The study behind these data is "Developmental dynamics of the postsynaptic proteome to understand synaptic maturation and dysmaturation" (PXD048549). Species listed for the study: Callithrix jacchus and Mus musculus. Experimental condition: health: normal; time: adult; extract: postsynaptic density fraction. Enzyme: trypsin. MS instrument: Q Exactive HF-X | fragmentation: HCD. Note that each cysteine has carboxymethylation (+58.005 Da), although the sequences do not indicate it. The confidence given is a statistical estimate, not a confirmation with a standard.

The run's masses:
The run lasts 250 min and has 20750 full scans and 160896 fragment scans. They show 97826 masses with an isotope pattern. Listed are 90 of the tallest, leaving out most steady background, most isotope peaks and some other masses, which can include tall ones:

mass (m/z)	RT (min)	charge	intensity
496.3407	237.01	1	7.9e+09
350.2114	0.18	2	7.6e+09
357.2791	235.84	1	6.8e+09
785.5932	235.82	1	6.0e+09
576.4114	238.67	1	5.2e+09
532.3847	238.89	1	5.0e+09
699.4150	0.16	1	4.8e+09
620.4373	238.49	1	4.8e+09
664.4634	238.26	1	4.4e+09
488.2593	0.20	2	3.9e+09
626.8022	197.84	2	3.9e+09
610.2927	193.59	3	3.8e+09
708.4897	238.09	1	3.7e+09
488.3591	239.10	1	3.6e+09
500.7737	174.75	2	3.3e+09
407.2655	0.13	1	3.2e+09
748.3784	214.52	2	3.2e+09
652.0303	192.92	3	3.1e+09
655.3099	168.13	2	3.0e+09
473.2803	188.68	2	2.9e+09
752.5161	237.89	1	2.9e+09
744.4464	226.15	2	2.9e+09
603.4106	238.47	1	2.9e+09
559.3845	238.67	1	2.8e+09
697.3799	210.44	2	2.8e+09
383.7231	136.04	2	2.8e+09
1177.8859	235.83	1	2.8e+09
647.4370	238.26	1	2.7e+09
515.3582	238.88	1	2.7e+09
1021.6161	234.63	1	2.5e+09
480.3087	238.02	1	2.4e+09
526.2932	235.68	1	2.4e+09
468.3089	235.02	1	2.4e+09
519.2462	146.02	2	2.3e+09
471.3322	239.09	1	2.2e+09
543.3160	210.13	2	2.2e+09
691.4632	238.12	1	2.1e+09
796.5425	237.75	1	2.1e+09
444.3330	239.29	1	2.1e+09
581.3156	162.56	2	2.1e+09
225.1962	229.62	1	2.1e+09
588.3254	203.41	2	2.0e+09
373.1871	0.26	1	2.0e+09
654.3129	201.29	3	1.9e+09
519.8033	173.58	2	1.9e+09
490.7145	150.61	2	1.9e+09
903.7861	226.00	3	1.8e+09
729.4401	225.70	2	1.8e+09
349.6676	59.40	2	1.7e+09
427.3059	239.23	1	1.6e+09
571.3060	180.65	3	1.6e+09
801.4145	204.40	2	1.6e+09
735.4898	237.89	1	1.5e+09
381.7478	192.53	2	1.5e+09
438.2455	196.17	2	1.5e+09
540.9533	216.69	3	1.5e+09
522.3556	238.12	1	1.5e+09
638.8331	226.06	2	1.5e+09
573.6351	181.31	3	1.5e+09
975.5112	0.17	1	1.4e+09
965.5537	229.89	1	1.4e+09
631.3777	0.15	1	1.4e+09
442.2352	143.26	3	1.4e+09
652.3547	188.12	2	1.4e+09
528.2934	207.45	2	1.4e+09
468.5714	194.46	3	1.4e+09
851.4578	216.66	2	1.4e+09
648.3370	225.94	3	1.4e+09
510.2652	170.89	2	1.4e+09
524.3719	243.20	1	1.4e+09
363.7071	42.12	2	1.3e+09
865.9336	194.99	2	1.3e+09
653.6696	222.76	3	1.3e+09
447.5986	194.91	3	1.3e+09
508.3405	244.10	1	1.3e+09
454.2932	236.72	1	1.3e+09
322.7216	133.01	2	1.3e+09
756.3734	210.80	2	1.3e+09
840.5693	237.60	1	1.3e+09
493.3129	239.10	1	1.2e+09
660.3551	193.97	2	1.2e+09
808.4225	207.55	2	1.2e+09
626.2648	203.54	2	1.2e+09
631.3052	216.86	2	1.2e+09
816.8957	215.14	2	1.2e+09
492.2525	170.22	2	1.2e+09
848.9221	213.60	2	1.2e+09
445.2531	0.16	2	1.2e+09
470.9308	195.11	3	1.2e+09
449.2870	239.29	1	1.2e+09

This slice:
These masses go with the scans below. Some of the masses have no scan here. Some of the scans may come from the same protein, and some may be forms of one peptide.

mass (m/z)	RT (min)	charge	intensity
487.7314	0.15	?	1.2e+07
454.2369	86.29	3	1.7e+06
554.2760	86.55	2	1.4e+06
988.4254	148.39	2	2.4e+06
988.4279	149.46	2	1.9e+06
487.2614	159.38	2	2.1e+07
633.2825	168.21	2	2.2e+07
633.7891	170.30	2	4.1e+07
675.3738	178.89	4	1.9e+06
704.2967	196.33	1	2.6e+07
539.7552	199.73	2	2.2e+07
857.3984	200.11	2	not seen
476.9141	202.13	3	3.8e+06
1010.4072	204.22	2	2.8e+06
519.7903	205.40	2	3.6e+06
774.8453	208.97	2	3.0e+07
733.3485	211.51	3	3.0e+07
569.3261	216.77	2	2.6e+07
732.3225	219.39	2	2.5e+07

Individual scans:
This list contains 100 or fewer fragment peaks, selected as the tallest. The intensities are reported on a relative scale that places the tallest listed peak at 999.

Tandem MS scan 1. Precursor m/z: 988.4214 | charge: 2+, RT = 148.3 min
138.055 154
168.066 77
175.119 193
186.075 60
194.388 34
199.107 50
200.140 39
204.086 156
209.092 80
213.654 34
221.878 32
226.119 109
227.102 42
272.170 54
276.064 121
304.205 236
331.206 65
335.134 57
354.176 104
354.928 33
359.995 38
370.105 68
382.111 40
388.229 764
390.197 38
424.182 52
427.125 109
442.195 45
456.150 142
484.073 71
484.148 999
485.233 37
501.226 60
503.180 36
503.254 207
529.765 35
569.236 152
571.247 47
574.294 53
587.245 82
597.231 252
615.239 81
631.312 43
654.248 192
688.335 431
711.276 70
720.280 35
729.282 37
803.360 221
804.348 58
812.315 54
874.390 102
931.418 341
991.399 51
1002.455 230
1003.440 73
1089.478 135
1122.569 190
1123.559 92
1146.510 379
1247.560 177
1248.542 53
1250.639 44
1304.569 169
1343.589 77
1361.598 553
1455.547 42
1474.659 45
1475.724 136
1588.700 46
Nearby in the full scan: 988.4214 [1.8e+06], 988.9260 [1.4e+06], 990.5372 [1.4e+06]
Fragment annotation: 175.119: y1 +R | 331.206: y3 +GV | 388.229: y4 +G | 503.254: y5 +N(+0.98) | 574.294: y6 +A | 631.312: y7 +G | 688.335: y8 +G | 803.360: y9 +D | 874.390: y10 +A | 931.418: y11 +G | 1002.455: y12 +A | 1089.478: y13 +S | 1146.510: y14 +G | 1247.560: y15 +T | 1304.569: y16 +G | 1361.598: y17 +G | 1474.659: y18 +L | 1588.700: y20 +GG | 227.102: b2 +EP | 615.239: b6 | 729.282: b8 +GG | 1343.589: y17-H2O | 209.092: b2-H2O | 370.105: b3-H2O | 427.125: b4-H2O | 484.148: b5-H2O | 597.231: b6-H2O | 654.248: b7-H2O | 711.276: b8-H2O | 812.315: b9-H2O | 1455.547: b18-H2O | 199.107: a2 | 587.245: a6 | 276.064: int(CGG)
Leading candidate: EPCGGLGGTGSAGADGGAN(+0.98)GGVR
Match probability: 0.99
Protein: Hyaluronan and proteoglycan link protein 4 (HAPLN4, A0A8I3VZB5)

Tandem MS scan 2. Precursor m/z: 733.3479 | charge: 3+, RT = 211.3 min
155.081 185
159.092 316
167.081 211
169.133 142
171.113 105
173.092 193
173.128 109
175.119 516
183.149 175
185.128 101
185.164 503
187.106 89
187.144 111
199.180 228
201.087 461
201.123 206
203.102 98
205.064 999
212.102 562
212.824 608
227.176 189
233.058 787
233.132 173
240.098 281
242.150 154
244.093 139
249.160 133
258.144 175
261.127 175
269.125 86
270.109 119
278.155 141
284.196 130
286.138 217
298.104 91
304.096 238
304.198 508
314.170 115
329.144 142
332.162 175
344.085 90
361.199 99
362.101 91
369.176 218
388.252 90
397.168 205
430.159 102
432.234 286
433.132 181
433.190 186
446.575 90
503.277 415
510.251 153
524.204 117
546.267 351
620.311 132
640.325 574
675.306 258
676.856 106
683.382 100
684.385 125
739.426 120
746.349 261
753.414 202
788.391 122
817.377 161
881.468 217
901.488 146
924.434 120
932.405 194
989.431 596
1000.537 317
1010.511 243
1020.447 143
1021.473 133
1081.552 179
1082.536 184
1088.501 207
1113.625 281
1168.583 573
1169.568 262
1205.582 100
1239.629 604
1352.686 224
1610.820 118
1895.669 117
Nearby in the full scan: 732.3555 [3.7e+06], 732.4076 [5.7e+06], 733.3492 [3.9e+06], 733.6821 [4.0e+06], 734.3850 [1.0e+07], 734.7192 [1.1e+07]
Fragment annotation: 175.119: y1 +R | 361.199: y2 +W | 432.234: y3 +A | 503.277: y4 +A | 640.325: y5 +H | 753.414: y6 +L | 881.468: y7 +Q | 1010.511: y8 +E | 1081.552: y9 +A | 1168.583: y10 +S | 1239.629: y11 +A | 620.311: y11^2 | 1352.686: y12 +L | 676.856: y12^2 | 233.058: b2 +AC | 304.096: b3 +A | 433.132: b4 +E | 205.064: a2 | 284.196: int(GIL) | 286.138: int(DGI) | 329.144: int(AEQ) | 362.101: int(CAE) | 430.159: int(EQDG) | 159.092: W immonium
Leading candidate: ACAEQDGILASAEQLHAAWR
Match probability: 0.99
Protein: Hyaluronan and proteoglycan link protein 4 (HAPLN4, A0A8I3VZB5)

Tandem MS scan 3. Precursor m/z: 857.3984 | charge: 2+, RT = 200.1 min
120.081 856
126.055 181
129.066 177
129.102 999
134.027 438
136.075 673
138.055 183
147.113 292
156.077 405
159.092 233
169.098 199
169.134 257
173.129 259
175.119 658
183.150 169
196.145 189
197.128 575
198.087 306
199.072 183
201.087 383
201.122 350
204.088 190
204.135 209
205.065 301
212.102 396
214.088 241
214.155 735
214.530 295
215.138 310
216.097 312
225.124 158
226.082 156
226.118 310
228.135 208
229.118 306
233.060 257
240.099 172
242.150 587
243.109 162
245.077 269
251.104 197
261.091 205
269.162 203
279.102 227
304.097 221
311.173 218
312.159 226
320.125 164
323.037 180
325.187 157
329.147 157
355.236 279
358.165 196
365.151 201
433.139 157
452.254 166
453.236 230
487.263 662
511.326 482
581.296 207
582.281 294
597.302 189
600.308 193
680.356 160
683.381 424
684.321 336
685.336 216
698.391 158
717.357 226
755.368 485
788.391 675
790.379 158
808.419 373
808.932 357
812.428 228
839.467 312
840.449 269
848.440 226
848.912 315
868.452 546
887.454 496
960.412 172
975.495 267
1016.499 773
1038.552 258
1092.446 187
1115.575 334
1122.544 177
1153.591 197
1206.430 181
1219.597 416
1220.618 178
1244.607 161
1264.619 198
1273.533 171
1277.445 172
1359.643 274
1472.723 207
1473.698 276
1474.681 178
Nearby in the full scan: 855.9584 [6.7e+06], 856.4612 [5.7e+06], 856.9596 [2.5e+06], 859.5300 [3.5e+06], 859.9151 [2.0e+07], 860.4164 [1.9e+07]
Relative to scan 2, the neutral mass is about 484.24 Da lighter. Recurring here: that scan's b2, b3 and b4. Shifted by that mass: scan 2's y9 to 597.302 (y5 here), y12 to 868.452 (y8 here).
Fragment annotation: 156.077: y1 +H | 269.162: y2 +L | 597.302: y5 +AEQ | 684.321: y6 +S | 755.368: y7 +A | 868.452: y8 +L | 1038.552: y10 +GI | 1153.591: y11 +D | 233.060: b2 +AC | 304.097: b3 +A | 433.139: b4 +E | 1264.619: y12-NH3 | 205.065: a2
Leading candidate: ACAEQDGILASAEQLH
Match probability: 0.90
Protein: Hyaluronan and proteoglycan link protein 4 (HAPLN4, A0A8I3VZB5)

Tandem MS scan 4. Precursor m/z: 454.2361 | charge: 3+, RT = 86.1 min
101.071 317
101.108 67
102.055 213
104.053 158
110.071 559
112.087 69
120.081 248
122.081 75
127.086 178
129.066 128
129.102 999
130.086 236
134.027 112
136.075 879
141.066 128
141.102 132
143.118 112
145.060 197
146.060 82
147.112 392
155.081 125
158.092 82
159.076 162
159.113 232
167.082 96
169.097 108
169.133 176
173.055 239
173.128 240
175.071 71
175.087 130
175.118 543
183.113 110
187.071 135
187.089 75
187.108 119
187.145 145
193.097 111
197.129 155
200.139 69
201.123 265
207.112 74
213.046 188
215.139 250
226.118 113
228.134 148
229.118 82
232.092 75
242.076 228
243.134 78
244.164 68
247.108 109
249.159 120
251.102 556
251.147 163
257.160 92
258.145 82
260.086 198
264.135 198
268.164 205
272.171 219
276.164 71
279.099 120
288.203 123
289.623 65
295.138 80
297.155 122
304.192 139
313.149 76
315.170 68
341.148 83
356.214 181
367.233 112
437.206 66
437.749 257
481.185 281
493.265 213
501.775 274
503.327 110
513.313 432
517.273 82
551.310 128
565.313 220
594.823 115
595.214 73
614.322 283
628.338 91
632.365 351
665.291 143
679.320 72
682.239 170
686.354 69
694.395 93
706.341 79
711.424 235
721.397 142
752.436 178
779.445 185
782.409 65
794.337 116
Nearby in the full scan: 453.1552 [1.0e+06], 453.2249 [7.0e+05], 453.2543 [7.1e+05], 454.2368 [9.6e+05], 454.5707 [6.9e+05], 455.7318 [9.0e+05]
Fragment annotation: 175.118: y1 +R | 272.171: y2 +P | 711.424: y6 | 356.214: y6^2 | 437.749: y7^2 +Y | 501.775: y8^2 +Q | 551.310: y9^2 +V | 594.823: y10^2 +S | 173.055: b2 +DG | 260.086: b3 +S | 158.092: y1-NH3 | 694.395: y6-NH3 | 493.265: y8-NH3^2 | 242.076: b3-H2O | 341.148: b4-H2O | 145.060: a2 | 232.092: a3 | 101.071: Q immonium | 112.087: R-NH3 immonium | 136.075: Y immonium
Leading candidate: DGSVQYPVSRPR
Match probability: 0.99
Protein: Hyaluronan and proteoglycan link protein 4 (HAPLN4, A0A8I3VZB5)

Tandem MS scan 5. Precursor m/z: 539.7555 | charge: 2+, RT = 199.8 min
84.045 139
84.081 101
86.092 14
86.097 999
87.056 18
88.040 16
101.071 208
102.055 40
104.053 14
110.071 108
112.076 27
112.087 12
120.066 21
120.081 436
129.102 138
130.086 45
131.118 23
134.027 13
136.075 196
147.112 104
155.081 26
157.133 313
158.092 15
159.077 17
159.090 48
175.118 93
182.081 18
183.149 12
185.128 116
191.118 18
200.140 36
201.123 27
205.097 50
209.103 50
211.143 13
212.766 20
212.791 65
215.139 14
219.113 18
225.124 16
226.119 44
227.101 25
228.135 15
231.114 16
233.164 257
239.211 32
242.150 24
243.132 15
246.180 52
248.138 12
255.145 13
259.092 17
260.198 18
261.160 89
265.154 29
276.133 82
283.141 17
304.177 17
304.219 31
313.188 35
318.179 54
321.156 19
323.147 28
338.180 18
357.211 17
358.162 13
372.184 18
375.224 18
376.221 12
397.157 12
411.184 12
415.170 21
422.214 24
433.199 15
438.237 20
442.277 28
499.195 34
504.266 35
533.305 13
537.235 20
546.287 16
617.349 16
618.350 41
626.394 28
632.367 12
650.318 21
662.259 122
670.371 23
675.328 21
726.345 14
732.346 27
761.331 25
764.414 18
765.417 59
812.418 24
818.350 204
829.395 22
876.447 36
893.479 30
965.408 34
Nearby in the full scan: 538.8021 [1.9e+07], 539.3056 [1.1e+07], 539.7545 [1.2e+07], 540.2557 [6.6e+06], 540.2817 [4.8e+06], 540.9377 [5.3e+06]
Fragment annotation: 175.118: y1 +R | 338.180: y2 +Y | 499.195: y3 +C | 662.259: y4 +Y | 761.331: y5 +V | 818.350: y6 +G | 965.408: y7 +F | 261.160: b2 +LF | 318.179: b3 +G | 158.092: y1-NH3 | 321.156: y2-NH3 | 233.164: a2 | 205.097: int(FG) | 86.097: L/I immonium | 112.087: R-NH3 immonium | 120.081: F immonium | 136.075: Y immonium
Leading candidate: LFGVYCYR
Match probability: 0.99
Protein: Hyaluronan and proteoglycan link protein 4 (HAPLN4, A0A8I3VZB5)
Further peaks fit a co-eluting peptide: AHNVPLKLPMPEPGELEER (4+, m/z 539.78): 209.103: b2 | 323.147: b3 | 422.214: b4 | 546.287: y4 | 675.328: y5 | 732.346: y6

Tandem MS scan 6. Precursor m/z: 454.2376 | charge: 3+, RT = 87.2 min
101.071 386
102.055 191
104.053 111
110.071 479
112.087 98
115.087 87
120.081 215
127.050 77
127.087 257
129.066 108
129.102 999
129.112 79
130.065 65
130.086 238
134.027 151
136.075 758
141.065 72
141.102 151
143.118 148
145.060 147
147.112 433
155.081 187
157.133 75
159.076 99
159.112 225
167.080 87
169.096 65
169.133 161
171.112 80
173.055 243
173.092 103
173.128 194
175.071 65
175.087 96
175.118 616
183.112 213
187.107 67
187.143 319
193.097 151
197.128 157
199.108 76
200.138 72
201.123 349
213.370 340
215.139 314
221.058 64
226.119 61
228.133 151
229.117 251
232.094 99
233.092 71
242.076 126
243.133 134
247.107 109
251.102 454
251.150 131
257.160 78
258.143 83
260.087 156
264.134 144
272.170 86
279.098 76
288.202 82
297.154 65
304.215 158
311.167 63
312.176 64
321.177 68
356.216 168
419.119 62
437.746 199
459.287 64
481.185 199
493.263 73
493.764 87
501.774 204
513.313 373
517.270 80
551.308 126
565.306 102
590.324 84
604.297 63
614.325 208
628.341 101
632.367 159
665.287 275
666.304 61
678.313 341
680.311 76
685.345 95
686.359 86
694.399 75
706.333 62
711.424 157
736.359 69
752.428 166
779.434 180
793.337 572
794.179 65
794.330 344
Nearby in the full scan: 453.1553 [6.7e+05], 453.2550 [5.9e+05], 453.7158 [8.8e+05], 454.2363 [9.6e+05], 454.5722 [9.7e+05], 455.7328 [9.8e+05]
The same precursor as scan 4. The peaks in common include scan 4's b3, y1, y2, y6, y6^2, y7^2, y8^2 and y9^2.
Fragment annotation: 175.118: y1 +R | 272.170: y2 +P | 711.424: y6 | 356.216: y6^2 | 437.746: y7^2 +Y | 501.774: y8^2 +Q | 551.308: y9^2 +V | 173.055: b2 +DG | 260.087: b3 +S | 694.399: y6-NH3 | 493.263: y8-NH3^2 | 614.325: y11-H2O^2 | 242.076: b3-H2O | 145.060: a2 | 232.094: a3 | 101.071: Q immonium | 112.087: R-NH3 immonium | 129.112: R immonium | 136.075: Y immonium | 493.764: y8-NH3^2 M+1
Leading candidate: DGSVQYPVSRPR
Match probability: 0.99
Protein: Hyaluronan and proteoglycan link protein 4 (HAPLN4, A0A8I3VZB5)

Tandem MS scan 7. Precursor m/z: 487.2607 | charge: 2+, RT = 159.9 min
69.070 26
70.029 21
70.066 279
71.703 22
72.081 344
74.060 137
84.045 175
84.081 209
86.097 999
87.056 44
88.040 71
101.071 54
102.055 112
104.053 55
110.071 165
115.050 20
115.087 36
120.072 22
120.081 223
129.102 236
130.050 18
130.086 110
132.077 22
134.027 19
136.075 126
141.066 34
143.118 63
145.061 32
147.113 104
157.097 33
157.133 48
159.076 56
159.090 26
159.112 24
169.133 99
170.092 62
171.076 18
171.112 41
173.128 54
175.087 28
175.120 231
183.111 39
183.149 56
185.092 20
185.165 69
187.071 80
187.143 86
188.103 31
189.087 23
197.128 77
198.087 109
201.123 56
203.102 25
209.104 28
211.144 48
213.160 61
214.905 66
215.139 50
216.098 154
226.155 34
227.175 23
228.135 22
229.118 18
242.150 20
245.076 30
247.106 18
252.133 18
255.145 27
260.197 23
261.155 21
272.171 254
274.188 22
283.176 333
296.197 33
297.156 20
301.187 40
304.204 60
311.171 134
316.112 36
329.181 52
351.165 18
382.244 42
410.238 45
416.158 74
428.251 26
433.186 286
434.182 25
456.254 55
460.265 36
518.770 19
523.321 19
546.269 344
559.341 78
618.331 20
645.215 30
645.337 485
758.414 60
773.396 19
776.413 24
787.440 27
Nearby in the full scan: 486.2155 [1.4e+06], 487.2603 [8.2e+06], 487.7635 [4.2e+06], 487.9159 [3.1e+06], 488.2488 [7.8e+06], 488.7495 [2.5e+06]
Fragment annotation: 175.120: y1 +R | 433.186: y3 +PC | 546.269: y4 +L | 645.337: y5 +V | 758.414: y6 +I | 115.050: b2 +GG | 216.098: b3 +T | 329.181: b4 +I | 428.251: b5 +V | 416.158: y3-NH3 | 198.087: b3-H2O | 311.171: b4-H2O | 410.238: b5-H2O | 523.321: b6-H2O | 87.056: a2 | 188.103: a3 | 301.187: a4 | 141.066: int(GT-H2O) | 159.076: int(GT) | 183.149: int(LP-CO) | 185.165: int(IV-CO) | 187.143: int(TI-CO) | 197.128: int(TI-H2O) | 211.144: int(LP) | 213.160: int(IV) | 215.139: int(TI) | 70.066: P immonium | 72.081: V immonium | 74.060: T immonium | 86.097: L/I immonium
Leading candidate: GGTIVLPCR
Match probability: 0.95
Protein: Hyaluronan and proteoglycan link protein 4 (HAPLN4, A0A8I3VZB5)

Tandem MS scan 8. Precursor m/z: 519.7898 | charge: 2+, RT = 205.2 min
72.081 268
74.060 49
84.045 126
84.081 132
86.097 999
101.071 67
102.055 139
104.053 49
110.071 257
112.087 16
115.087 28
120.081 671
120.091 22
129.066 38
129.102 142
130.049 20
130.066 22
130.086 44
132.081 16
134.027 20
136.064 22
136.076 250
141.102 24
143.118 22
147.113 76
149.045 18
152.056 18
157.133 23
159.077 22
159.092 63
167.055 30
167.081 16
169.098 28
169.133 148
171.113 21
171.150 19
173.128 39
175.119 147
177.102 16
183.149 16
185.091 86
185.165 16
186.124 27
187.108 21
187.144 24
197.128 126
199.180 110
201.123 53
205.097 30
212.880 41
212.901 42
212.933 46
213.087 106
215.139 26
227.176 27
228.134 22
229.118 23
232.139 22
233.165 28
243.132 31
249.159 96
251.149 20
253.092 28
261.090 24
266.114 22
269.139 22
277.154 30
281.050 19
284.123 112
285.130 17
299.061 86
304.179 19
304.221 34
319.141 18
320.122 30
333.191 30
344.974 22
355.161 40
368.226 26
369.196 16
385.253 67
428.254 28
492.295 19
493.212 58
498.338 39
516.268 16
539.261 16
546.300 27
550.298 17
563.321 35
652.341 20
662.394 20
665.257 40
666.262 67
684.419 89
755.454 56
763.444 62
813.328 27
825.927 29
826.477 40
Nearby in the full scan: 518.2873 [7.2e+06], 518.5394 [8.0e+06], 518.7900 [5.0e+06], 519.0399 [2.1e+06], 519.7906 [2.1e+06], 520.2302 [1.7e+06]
Fragment annotation: 175.119: y1 +R | 385.253: y3 +PL | 498.338: y4 +I | 684.419: y5 +W | 755.454: y6 +A | 213.087: b2 +DP | 284.123: b3 +A | 355.161: b4 +A | 368.226: y3-NH3 | 266.114: b3-H2O | 185.091: a2 | 86.097: L/I immonium | 112.087: R-NH3 immonium | 159.092: W immonium
Leading candidate: DPAAWIPLR
Match probability: 0.99
Protein: Hyaluronan and proteoglycan link protein 4 (HAPLN4, A0A8I3VZB5)

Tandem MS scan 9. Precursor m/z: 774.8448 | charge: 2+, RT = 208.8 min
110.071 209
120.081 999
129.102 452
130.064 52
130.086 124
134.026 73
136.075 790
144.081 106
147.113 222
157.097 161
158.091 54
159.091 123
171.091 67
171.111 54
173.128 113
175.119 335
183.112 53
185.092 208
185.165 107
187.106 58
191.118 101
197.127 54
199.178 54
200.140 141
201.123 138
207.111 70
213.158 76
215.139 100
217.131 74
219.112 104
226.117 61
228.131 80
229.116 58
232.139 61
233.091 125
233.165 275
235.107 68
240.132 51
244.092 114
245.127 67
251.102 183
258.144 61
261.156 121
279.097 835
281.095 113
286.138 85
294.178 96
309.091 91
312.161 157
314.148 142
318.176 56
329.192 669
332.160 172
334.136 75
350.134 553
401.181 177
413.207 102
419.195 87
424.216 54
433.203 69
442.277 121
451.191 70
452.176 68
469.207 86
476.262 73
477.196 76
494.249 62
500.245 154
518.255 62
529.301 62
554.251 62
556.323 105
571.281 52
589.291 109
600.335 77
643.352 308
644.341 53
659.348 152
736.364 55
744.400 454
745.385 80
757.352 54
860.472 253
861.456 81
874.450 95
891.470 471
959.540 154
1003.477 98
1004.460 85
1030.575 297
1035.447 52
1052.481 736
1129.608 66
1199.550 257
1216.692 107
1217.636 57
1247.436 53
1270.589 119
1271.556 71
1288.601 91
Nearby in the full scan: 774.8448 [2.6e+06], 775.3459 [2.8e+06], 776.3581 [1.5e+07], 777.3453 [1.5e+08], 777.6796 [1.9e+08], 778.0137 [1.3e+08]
Fragment annotation: 175.119: y1 +R | 232.139: y2 +G | 329.192: y3 +P | 442.277: y4 +L | 556.323: y5 +N | 643.352: y6 +S | 744.400: y7 +T | 891.470: y8 +F | 1052.481: y9 +C | 1199.550: y10 +F | 1270.589: y11 +A | 279.097: b2 +YD | 350.134: b3 +A | 158.091: y1-NH3 | 1035.447: y9-NH3 | 251.102: a2 | 191.118: int(AF-CO) | 219.112: int(AF) | 281.095: int(FC-CO) | 309.091: int(FC) | 120.081: F immonium | 136.075: Y immonium
Leading candidate: YDAFCFTSNLPGR
Match probability: 0.99
Protein: Hyaluronan and proteoglycan link protein 4 (HAPLN4, A0A8I3VZB5)

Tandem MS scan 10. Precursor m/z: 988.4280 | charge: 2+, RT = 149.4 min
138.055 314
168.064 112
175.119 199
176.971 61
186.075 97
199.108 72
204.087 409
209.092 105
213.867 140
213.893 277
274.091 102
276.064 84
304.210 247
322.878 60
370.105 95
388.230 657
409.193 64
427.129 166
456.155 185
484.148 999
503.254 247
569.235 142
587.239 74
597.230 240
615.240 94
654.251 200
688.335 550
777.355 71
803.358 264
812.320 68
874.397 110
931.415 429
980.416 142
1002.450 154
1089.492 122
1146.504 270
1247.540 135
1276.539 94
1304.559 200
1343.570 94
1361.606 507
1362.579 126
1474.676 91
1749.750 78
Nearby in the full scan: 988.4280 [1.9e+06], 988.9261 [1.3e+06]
The same precursor as scan 1. Shared peaks include that scan's y11, y12, y13, y14, y15, y16, y17 and y18.
Fragment annotation: 175.119: y1 +R | 388.230: y4 +GGV | 503.254: y5 +N(+0.98) | 688.335: y8 +GGA | 803.358: y9 +D | 874.397: y10 +A | 931.415: y11 +G | 1002.450: y12 +A | 1089.492: y13 +S | 1146.504: y14 +G | 1247.540: y15 +T | 1304.559: y16 +G | 1361.606: y17 +G | 1474.676: y18 +L | 1749.750: y21 +CGG | 615.240: b6 | 1343.570: y17-H2O | 209.092: b2-H2O | 370.105: b3-H2O | 427.129: b4-H2O | 484.148: b5-H2O | 597.230: b6-H2O | 654.251: b7-H2O | 812.320: b9-H2O | 199.108: a2 | 276.064: int(CGG)
Leading candidate: EPCGGLGGTGSAGADGGAN(+0.98)GGVR
Match probability: 0.99
Protein: Hyaluronan and proteoglycan link protein 4 (HAPLN4, A0A8I3VZB5)

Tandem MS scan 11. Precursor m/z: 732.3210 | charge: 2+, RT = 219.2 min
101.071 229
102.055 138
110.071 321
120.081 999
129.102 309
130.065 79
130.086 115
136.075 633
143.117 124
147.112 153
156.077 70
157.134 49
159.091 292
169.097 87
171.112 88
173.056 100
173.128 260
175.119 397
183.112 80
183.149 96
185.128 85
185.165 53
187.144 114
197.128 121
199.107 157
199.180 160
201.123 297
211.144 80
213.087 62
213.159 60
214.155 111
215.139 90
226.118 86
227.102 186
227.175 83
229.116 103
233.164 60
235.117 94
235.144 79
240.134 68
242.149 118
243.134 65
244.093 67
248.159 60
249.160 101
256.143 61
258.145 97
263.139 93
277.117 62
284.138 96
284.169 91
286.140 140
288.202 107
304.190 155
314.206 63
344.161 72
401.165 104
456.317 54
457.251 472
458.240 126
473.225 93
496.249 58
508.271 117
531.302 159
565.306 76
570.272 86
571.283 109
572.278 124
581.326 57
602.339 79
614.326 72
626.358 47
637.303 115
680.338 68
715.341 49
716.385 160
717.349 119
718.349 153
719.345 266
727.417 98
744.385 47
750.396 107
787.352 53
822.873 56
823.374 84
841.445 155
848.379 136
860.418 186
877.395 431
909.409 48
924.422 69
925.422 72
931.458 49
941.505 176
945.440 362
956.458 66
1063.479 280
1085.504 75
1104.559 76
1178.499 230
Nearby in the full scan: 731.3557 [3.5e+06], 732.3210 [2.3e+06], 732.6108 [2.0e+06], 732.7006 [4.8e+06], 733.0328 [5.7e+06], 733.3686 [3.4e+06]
Fragment annotation: 175.119: y1 +R | 288.202: y2 +L | 531.302: y4 +GW | 602.339: y5 +A | 716.385: y6 +N | 877.395: y7 +C | 1063.479: y8 +W | 1178.499: y9 +D | 173.056: b2 +DG | 286.140: b3 +L | 401.165: b4 +D | 457.251: y3-NH3 | 258.145: a3 | 159.091: W immonium
Leading candidate: DGLDWCNAGWLR
Match probability: 0.99
Protein: Hyaluronan and proteoglycan link protein 4 (HAPLN4, A0A8I3VZB5)

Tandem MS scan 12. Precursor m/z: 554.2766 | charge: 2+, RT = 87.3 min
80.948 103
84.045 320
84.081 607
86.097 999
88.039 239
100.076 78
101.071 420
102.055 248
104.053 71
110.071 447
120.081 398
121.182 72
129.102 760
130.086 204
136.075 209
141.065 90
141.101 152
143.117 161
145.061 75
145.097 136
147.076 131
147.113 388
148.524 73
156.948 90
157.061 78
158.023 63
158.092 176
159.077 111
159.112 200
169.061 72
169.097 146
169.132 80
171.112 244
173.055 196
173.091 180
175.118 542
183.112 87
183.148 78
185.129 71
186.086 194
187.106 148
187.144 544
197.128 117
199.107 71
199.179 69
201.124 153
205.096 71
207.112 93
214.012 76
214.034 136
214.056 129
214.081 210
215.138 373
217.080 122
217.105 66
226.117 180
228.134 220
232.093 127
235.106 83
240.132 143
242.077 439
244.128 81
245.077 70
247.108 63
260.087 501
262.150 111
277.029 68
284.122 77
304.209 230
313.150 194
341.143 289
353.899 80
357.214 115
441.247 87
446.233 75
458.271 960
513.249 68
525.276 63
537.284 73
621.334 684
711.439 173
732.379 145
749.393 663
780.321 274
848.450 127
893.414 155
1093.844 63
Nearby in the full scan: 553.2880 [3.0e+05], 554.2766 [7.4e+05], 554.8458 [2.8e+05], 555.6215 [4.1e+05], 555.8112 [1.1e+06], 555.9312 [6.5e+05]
Against scan 4, the neutral mass is about 253.15 Da lighter. The peaks in common include scan 4's b2, b3 and y1. Shifted by that mass: that scan's y6 to 458.271 (y4 here).
Fragment annotation: 175.118: y1 +R | 262.150: y2 +S | 458.271: y4 +PV | 621.334: y5 +Y | 749.393: y6 +Q | 173.055: b2 +DG | 260.087: b3 +S | 158.092: y1-NH3 | 441.247: y4-NH3 | 242.077: b3-H2O | 341.143: b4-H2O | 88.039: a1 | 145.061: a2 | 232.093: a3 | 226.117: int(GSV-H2O) | 244.128: int(GSV) | 84.045: Q-NH3 immonium | 101.071: Q immonium | 136.075: Y immonium
Leading candidate: DGSVQYPVSR
Match probability: 0.99
Protein: Hyaluronan and proteoglycan link protein 4 (HAPLN4, A0A8I3VZB5)

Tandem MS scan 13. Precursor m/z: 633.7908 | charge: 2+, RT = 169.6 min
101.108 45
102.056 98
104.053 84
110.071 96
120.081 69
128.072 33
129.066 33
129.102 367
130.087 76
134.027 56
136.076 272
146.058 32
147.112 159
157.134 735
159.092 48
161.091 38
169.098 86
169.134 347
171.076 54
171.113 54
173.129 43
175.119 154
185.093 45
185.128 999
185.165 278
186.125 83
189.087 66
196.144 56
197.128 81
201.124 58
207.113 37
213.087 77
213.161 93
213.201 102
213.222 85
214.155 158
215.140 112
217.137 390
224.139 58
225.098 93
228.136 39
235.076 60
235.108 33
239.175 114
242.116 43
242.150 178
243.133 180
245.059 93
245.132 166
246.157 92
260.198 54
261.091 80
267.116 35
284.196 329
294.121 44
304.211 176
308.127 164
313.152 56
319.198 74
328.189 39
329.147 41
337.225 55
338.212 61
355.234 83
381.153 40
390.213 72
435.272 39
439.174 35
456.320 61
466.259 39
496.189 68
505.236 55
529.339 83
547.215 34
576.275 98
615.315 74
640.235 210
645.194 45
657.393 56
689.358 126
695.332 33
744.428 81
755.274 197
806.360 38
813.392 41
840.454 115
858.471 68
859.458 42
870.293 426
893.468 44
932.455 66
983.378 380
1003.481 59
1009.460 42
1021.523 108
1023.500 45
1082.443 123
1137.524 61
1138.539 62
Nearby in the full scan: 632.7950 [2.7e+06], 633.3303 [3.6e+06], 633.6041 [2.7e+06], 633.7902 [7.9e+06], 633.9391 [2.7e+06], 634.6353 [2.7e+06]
Fragment annotation: 175.119: y1 +R | 246.157: y2 +A | 390.213: y4 +GS | 505.236: y5 +D | 576.275: y6 +A | 689.358: y7 +L | 932.455: y9 +GW | 1003.481: y10 +A | 245.059: b2-H2O | 134.027: a1 | 235.076: a2 | 159.092: W immonium
Leading candidate: CTAGWLADGSAR picked at isotope +1
Match probability: 0.75
Protein: Hyaluronan and proteoglycan link protein 4 (HAPLN4, A0A8I3VZB5), if the peptide is right

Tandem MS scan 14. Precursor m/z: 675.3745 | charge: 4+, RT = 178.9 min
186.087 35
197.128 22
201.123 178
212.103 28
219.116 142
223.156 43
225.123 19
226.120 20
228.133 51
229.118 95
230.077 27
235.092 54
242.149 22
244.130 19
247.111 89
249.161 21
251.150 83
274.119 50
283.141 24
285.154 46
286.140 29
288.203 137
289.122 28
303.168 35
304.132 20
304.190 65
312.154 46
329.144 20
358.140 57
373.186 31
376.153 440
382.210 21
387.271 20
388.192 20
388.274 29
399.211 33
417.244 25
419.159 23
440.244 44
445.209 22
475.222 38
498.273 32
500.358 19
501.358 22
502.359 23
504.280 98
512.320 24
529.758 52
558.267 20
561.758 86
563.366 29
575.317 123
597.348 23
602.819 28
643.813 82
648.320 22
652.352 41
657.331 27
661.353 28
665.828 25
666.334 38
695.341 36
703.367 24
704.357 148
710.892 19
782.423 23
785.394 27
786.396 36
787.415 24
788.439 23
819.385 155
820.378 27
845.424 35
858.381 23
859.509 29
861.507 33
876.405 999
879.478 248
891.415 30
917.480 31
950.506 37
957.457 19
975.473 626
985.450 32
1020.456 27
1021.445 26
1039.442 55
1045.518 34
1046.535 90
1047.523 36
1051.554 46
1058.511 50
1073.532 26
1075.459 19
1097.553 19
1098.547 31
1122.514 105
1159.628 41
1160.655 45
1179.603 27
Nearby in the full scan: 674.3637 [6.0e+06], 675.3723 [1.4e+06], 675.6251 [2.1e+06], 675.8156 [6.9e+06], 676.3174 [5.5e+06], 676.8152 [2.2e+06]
Fragment annotation: 399.211: y3 +SHR | 498.273: y4 +V | 597.348: y5 +V | 782.423: y7 +GQ | 879.478: y8 +P | 440.244: y8^2 | 950.506: y9 +A | 1051.554: y10 +T | 1179.603: y11 +Q | 563.366: b5 | 661.353: b13^2 | 710.892: b14^2 +V | 602.819: b12-H2O^2 | 652.352: b13-H2O^2
Leading candidate: KVVHVLEGESGSVVVQTAPGQVVSHR
Match probability: 0.90
Protein: Hyaluronan and proteoglycan link protein 4 (HAPLN4, A0A8I3VZB5)
Further peaks fit a co-eluting peptide: DLM(+15.99)VGDEASELR (2+, m/z 675.82): 229.118: b2 | 288.203: y2 | 376.153: b3 | 417.244: y3 | 475.222: b4 | 504.280: y4 | 575.317: y5 | 704.357: y6 | 819.385: y7 | 876.405: y8 | 975.473: y9

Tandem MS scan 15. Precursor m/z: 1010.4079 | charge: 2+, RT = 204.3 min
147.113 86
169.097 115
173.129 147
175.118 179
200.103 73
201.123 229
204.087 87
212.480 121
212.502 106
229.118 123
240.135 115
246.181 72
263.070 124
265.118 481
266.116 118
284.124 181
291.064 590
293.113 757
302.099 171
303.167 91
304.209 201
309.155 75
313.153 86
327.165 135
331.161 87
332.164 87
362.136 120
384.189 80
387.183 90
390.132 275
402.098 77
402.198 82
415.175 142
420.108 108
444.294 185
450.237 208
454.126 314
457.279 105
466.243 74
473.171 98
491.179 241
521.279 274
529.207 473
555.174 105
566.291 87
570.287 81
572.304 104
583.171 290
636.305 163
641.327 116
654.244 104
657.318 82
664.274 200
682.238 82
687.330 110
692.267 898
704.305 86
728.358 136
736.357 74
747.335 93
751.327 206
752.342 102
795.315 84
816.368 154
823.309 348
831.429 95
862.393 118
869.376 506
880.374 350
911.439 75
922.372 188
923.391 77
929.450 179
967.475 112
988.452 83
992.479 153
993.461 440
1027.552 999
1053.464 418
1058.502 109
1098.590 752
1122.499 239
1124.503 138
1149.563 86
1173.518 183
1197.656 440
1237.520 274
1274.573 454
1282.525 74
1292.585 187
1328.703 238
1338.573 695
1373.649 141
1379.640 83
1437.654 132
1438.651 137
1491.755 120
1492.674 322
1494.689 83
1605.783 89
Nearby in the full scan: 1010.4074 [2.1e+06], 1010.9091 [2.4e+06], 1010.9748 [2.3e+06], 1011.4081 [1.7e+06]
Fragment annotation: 147.113: y1 +K | 246.181: y2 +V | 450.237: y4 +GM(+15.99) | 521.279: y5 +A | 636.305: y6 +D | 751.327: y7 +D | 880.374: y8 +E | 993.461: y9 +L | 1122.499: y10 +E | 1237.520: y11 +N(+0.98) | 1338.573: y12 +T | 1437.654: y13 +V | 293.113: b2 +YE | 454.126: b3 +C | 583.171: b4 +E | 682.238: b5 +V | 457.279: y5-CH4SO | 572.304: y6-CH4SO | 687.330: y7-CH4SO | 816.368: y8-CH4SO | 1058.502: y10-CH4SO | 1274.573: y12-CH4SO | 1373.649: y13-CH4SO | 265.118: a2 | 555.174: a4 | 654.244: a5 | 302.099: int(DDA) | 390.132: int(CEV) | 402.098: int(ECE-H2O) | 420.108: int(ECE) | 491.179: int(CEVT) | 1438.651: y13 M+1
Leading candidate: YECEVTN(+0.98)ELEDDAGM(+15.99)VK
Match probability: 0.99
Protein: Hyaluronan and proteoglycan link protein 4 (HAPLN4, A0A8I3VZB5)

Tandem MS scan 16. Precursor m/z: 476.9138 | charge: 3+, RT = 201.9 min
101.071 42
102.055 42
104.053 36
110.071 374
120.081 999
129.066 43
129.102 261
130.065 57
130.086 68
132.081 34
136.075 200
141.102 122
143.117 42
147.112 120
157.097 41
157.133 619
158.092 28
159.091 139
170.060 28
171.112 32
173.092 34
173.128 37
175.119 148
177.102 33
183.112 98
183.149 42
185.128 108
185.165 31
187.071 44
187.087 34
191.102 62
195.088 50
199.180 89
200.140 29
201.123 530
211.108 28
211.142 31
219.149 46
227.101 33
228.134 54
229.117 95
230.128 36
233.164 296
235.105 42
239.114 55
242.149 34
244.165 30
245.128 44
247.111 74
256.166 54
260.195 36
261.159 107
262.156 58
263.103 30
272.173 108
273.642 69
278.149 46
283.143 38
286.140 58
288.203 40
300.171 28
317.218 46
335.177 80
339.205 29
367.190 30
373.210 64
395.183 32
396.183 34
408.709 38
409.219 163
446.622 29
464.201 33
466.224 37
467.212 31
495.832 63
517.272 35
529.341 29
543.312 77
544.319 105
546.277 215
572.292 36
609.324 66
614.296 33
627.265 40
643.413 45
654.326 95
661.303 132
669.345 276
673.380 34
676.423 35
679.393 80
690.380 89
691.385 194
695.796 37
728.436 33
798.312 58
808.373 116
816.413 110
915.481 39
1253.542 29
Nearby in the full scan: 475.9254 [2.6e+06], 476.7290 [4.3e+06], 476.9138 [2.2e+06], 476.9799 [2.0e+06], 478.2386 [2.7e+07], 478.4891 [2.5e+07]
Fragment annotation: 175.119: y1 +R | 272.173: y2 +P | 572.292: y4 +YH | 669.345: y5 +P | 335.177: y5^2 | 816.413: y6 +F | 408.709: y6^2 | 915.481: y7 +V | 229.117: b2 +DL | 158.092: y1-NH3 | 211.108: b2-H2O | 201.123: a2 | 256.166: int(GVV) | 286.140: int(EGV) | 102.055: E immonium | 110.071: H immonium | 120.081: F immonium | 136.075: Y immonium
Leading candidate: DLEGVVFPYHPR
Match probability: 0.85
Protein: Hyaluronan and proteoglycan link protein 4 (HAPLN4, A0A8I3VZB5)

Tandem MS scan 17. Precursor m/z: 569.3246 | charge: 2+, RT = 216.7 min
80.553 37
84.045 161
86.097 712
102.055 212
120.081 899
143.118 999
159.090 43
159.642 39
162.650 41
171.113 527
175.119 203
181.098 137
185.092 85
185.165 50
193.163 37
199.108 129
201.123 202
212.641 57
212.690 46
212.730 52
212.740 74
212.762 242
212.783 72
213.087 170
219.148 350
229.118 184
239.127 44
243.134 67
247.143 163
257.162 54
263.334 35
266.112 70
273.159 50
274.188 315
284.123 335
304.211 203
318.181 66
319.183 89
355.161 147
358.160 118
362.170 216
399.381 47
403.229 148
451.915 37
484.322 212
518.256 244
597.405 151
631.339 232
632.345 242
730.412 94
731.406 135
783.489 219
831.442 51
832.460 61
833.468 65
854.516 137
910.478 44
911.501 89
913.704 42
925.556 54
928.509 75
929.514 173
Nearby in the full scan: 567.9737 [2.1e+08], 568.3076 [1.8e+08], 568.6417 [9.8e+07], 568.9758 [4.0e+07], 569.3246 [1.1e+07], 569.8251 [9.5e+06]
Compared with scan 8, the neutral mass is about 99.07 Da heavier. Recurring here: scan 8's b2, b3 and b4. Shifted by that mass: scan 8's y1 to 274.188 (y2 here), y3 to 484.322 (y4 here), y4 to 597.405 (y5 here), y5 to 783.489 (y6 here), y6 to 854.516 (y7 here).
Fragment annotation: 274.188: y2 +RV | 484.322: y4 +PL | 597.405: y5 +I | 783.489: y6 +W | 854.516: y7 +A | 925.556: y8 +A | 213.087: b2 +DP | 284.123: b3 +A | 355.161: b4 +A | 257.162: y2-NH3 | 266.112: b3-H2O | 185.092: a2 | 86.097: L/I immonium | 159.090: W immonium
Leading candidate: DPAAWIPLRV
Match probability: 0.99
Protein: Hyaluronan and proteoglycan link protein 4 (HAPLN4, A0A8I3VZB5)
Further peaks fit a co-eluting peptide: AVFVDLEPTVIDEVR (3+, m/z 567.97): 171.113: b2 | 175.119: y1 | 318.181: b3 | 403.229: y3 | 518.256: y4 | 631.339: y5 | 730.412: y6 | 928.509: y8

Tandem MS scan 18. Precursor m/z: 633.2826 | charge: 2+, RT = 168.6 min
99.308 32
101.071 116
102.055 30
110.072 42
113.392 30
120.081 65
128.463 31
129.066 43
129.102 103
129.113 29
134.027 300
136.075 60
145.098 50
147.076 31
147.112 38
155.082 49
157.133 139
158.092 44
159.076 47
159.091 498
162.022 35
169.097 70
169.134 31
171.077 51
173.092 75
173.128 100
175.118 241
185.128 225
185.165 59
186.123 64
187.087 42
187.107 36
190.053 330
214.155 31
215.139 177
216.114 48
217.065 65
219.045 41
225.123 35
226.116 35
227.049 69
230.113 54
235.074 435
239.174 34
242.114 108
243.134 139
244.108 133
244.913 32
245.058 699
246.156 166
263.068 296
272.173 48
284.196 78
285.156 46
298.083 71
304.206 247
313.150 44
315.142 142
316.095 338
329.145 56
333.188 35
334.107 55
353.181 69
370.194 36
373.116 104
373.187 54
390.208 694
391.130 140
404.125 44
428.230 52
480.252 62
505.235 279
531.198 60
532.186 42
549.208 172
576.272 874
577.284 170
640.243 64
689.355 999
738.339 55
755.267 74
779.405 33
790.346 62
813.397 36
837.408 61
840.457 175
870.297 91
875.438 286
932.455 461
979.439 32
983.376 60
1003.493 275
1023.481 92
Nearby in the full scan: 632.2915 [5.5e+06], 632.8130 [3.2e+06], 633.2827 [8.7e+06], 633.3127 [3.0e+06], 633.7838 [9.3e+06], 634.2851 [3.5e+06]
Fragment annotation: 175.118: y1 +R | 246.156: y2 +A | 333.188: y3 +S | 390.208: y4 +G | 505.235: y5 +D | 576.272: y6 +A | 689.355: y7 +L | 875.438: y8 +W | 932.455: y9 +G | 1003.493: y10 +A | 263.068: b2 +CT | 334.107: b3 +A | 391.130: b4 +G | 158.092: y1-NH3 | 245.058: b2-H2O | 316.095: b3-H2O | 373.116: b4-H2O | 134.027: a1 | 235.074: a2 | 101.071: int(AG-CO) | 129.066: int(AG) | 145.098: int(TA-CO) | 155.082: int(TA-H2O) | 157.133: int(LA-CO) | 159.076: int(SA) | 173.092: int(TA) | 185.128: int(LA) | 216.114: int(GW-CO) | 230.113: int(TAG) | 244.108: int(GW) | 315.142: int(AGW) | 428.230: int(AGWL) | 129.113: R immonium | 159.091: W immonium
Leading candidate: CTAGWLADGSAR
Match probability: 0.99
Protein: Hyaluronan and proteoglycan link protein 4 (HAPLN4, A0A8I3VZB5)

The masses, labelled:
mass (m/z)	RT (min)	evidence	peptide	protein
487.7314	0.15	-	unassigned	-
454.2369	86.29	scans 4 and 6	DGSVQYPVSRPR	HAPLN4
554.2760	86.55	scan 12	DGSVQYPVSR	HAPLN4
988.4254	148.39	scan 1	EPCGGLGGTGSAGADGGAN(+0.98)GGVR	HAPLN4
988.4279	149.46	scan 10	EPCGGLGGTGSAGADGGAN(+0.98)GGVR	HAPLN4
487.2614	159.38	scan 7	GGTIVLPCR	HAPLN4
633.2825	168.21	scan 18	CTAGWLADGSAR	HAPLN4
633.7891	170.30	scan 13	CTAGWLADGSAR picked at isotope +1 (uncertain)	HAPLN4, if the peptide is right
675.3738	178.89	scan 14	KVVHVLEGESGSVVVQTAPGQVVSHR	HAPLN4
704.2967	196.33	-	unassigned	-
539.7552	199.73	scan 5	LFGVYCYR	HAPLN4
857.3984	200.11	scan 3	ACAEQDGILASAEQLH	HAPLN4
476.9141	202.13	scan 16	DLEGVVFPYHPR	HAPLN4
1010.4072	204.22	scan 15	YECEVTN(+0.98)ELEDDAGM(+15.99)VK	HAPLN4
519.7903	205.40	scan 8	DPAAWIPLR	HAPLN4
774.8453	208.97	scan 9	YDAFCFTSNLPGR	HAPLN4
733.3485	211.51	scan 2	ACAEQDGILASAEQLHAAWR	HAPLN4
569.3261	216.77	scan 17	DPAAWIPLRV	HAPLN4
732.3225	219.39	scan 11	DGLDWCNAGWLR	HAPLN4

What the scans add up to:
- Scans 1, 2, 3, 4, 5, 6, 7, 8, 9, 10, 11, 12, 14, 15, 16, 17 and 18: 15 peptides of Hyaluronan and proteoglycan link protein 4 (HAPLN4, A0A8I3VZB5). These scans cover residues 35-69, 141-157, 159-170, 184-250, 262-274, 318-329, 358-365 and 393-402 of its 402 residues. Scan 13 may belong here too.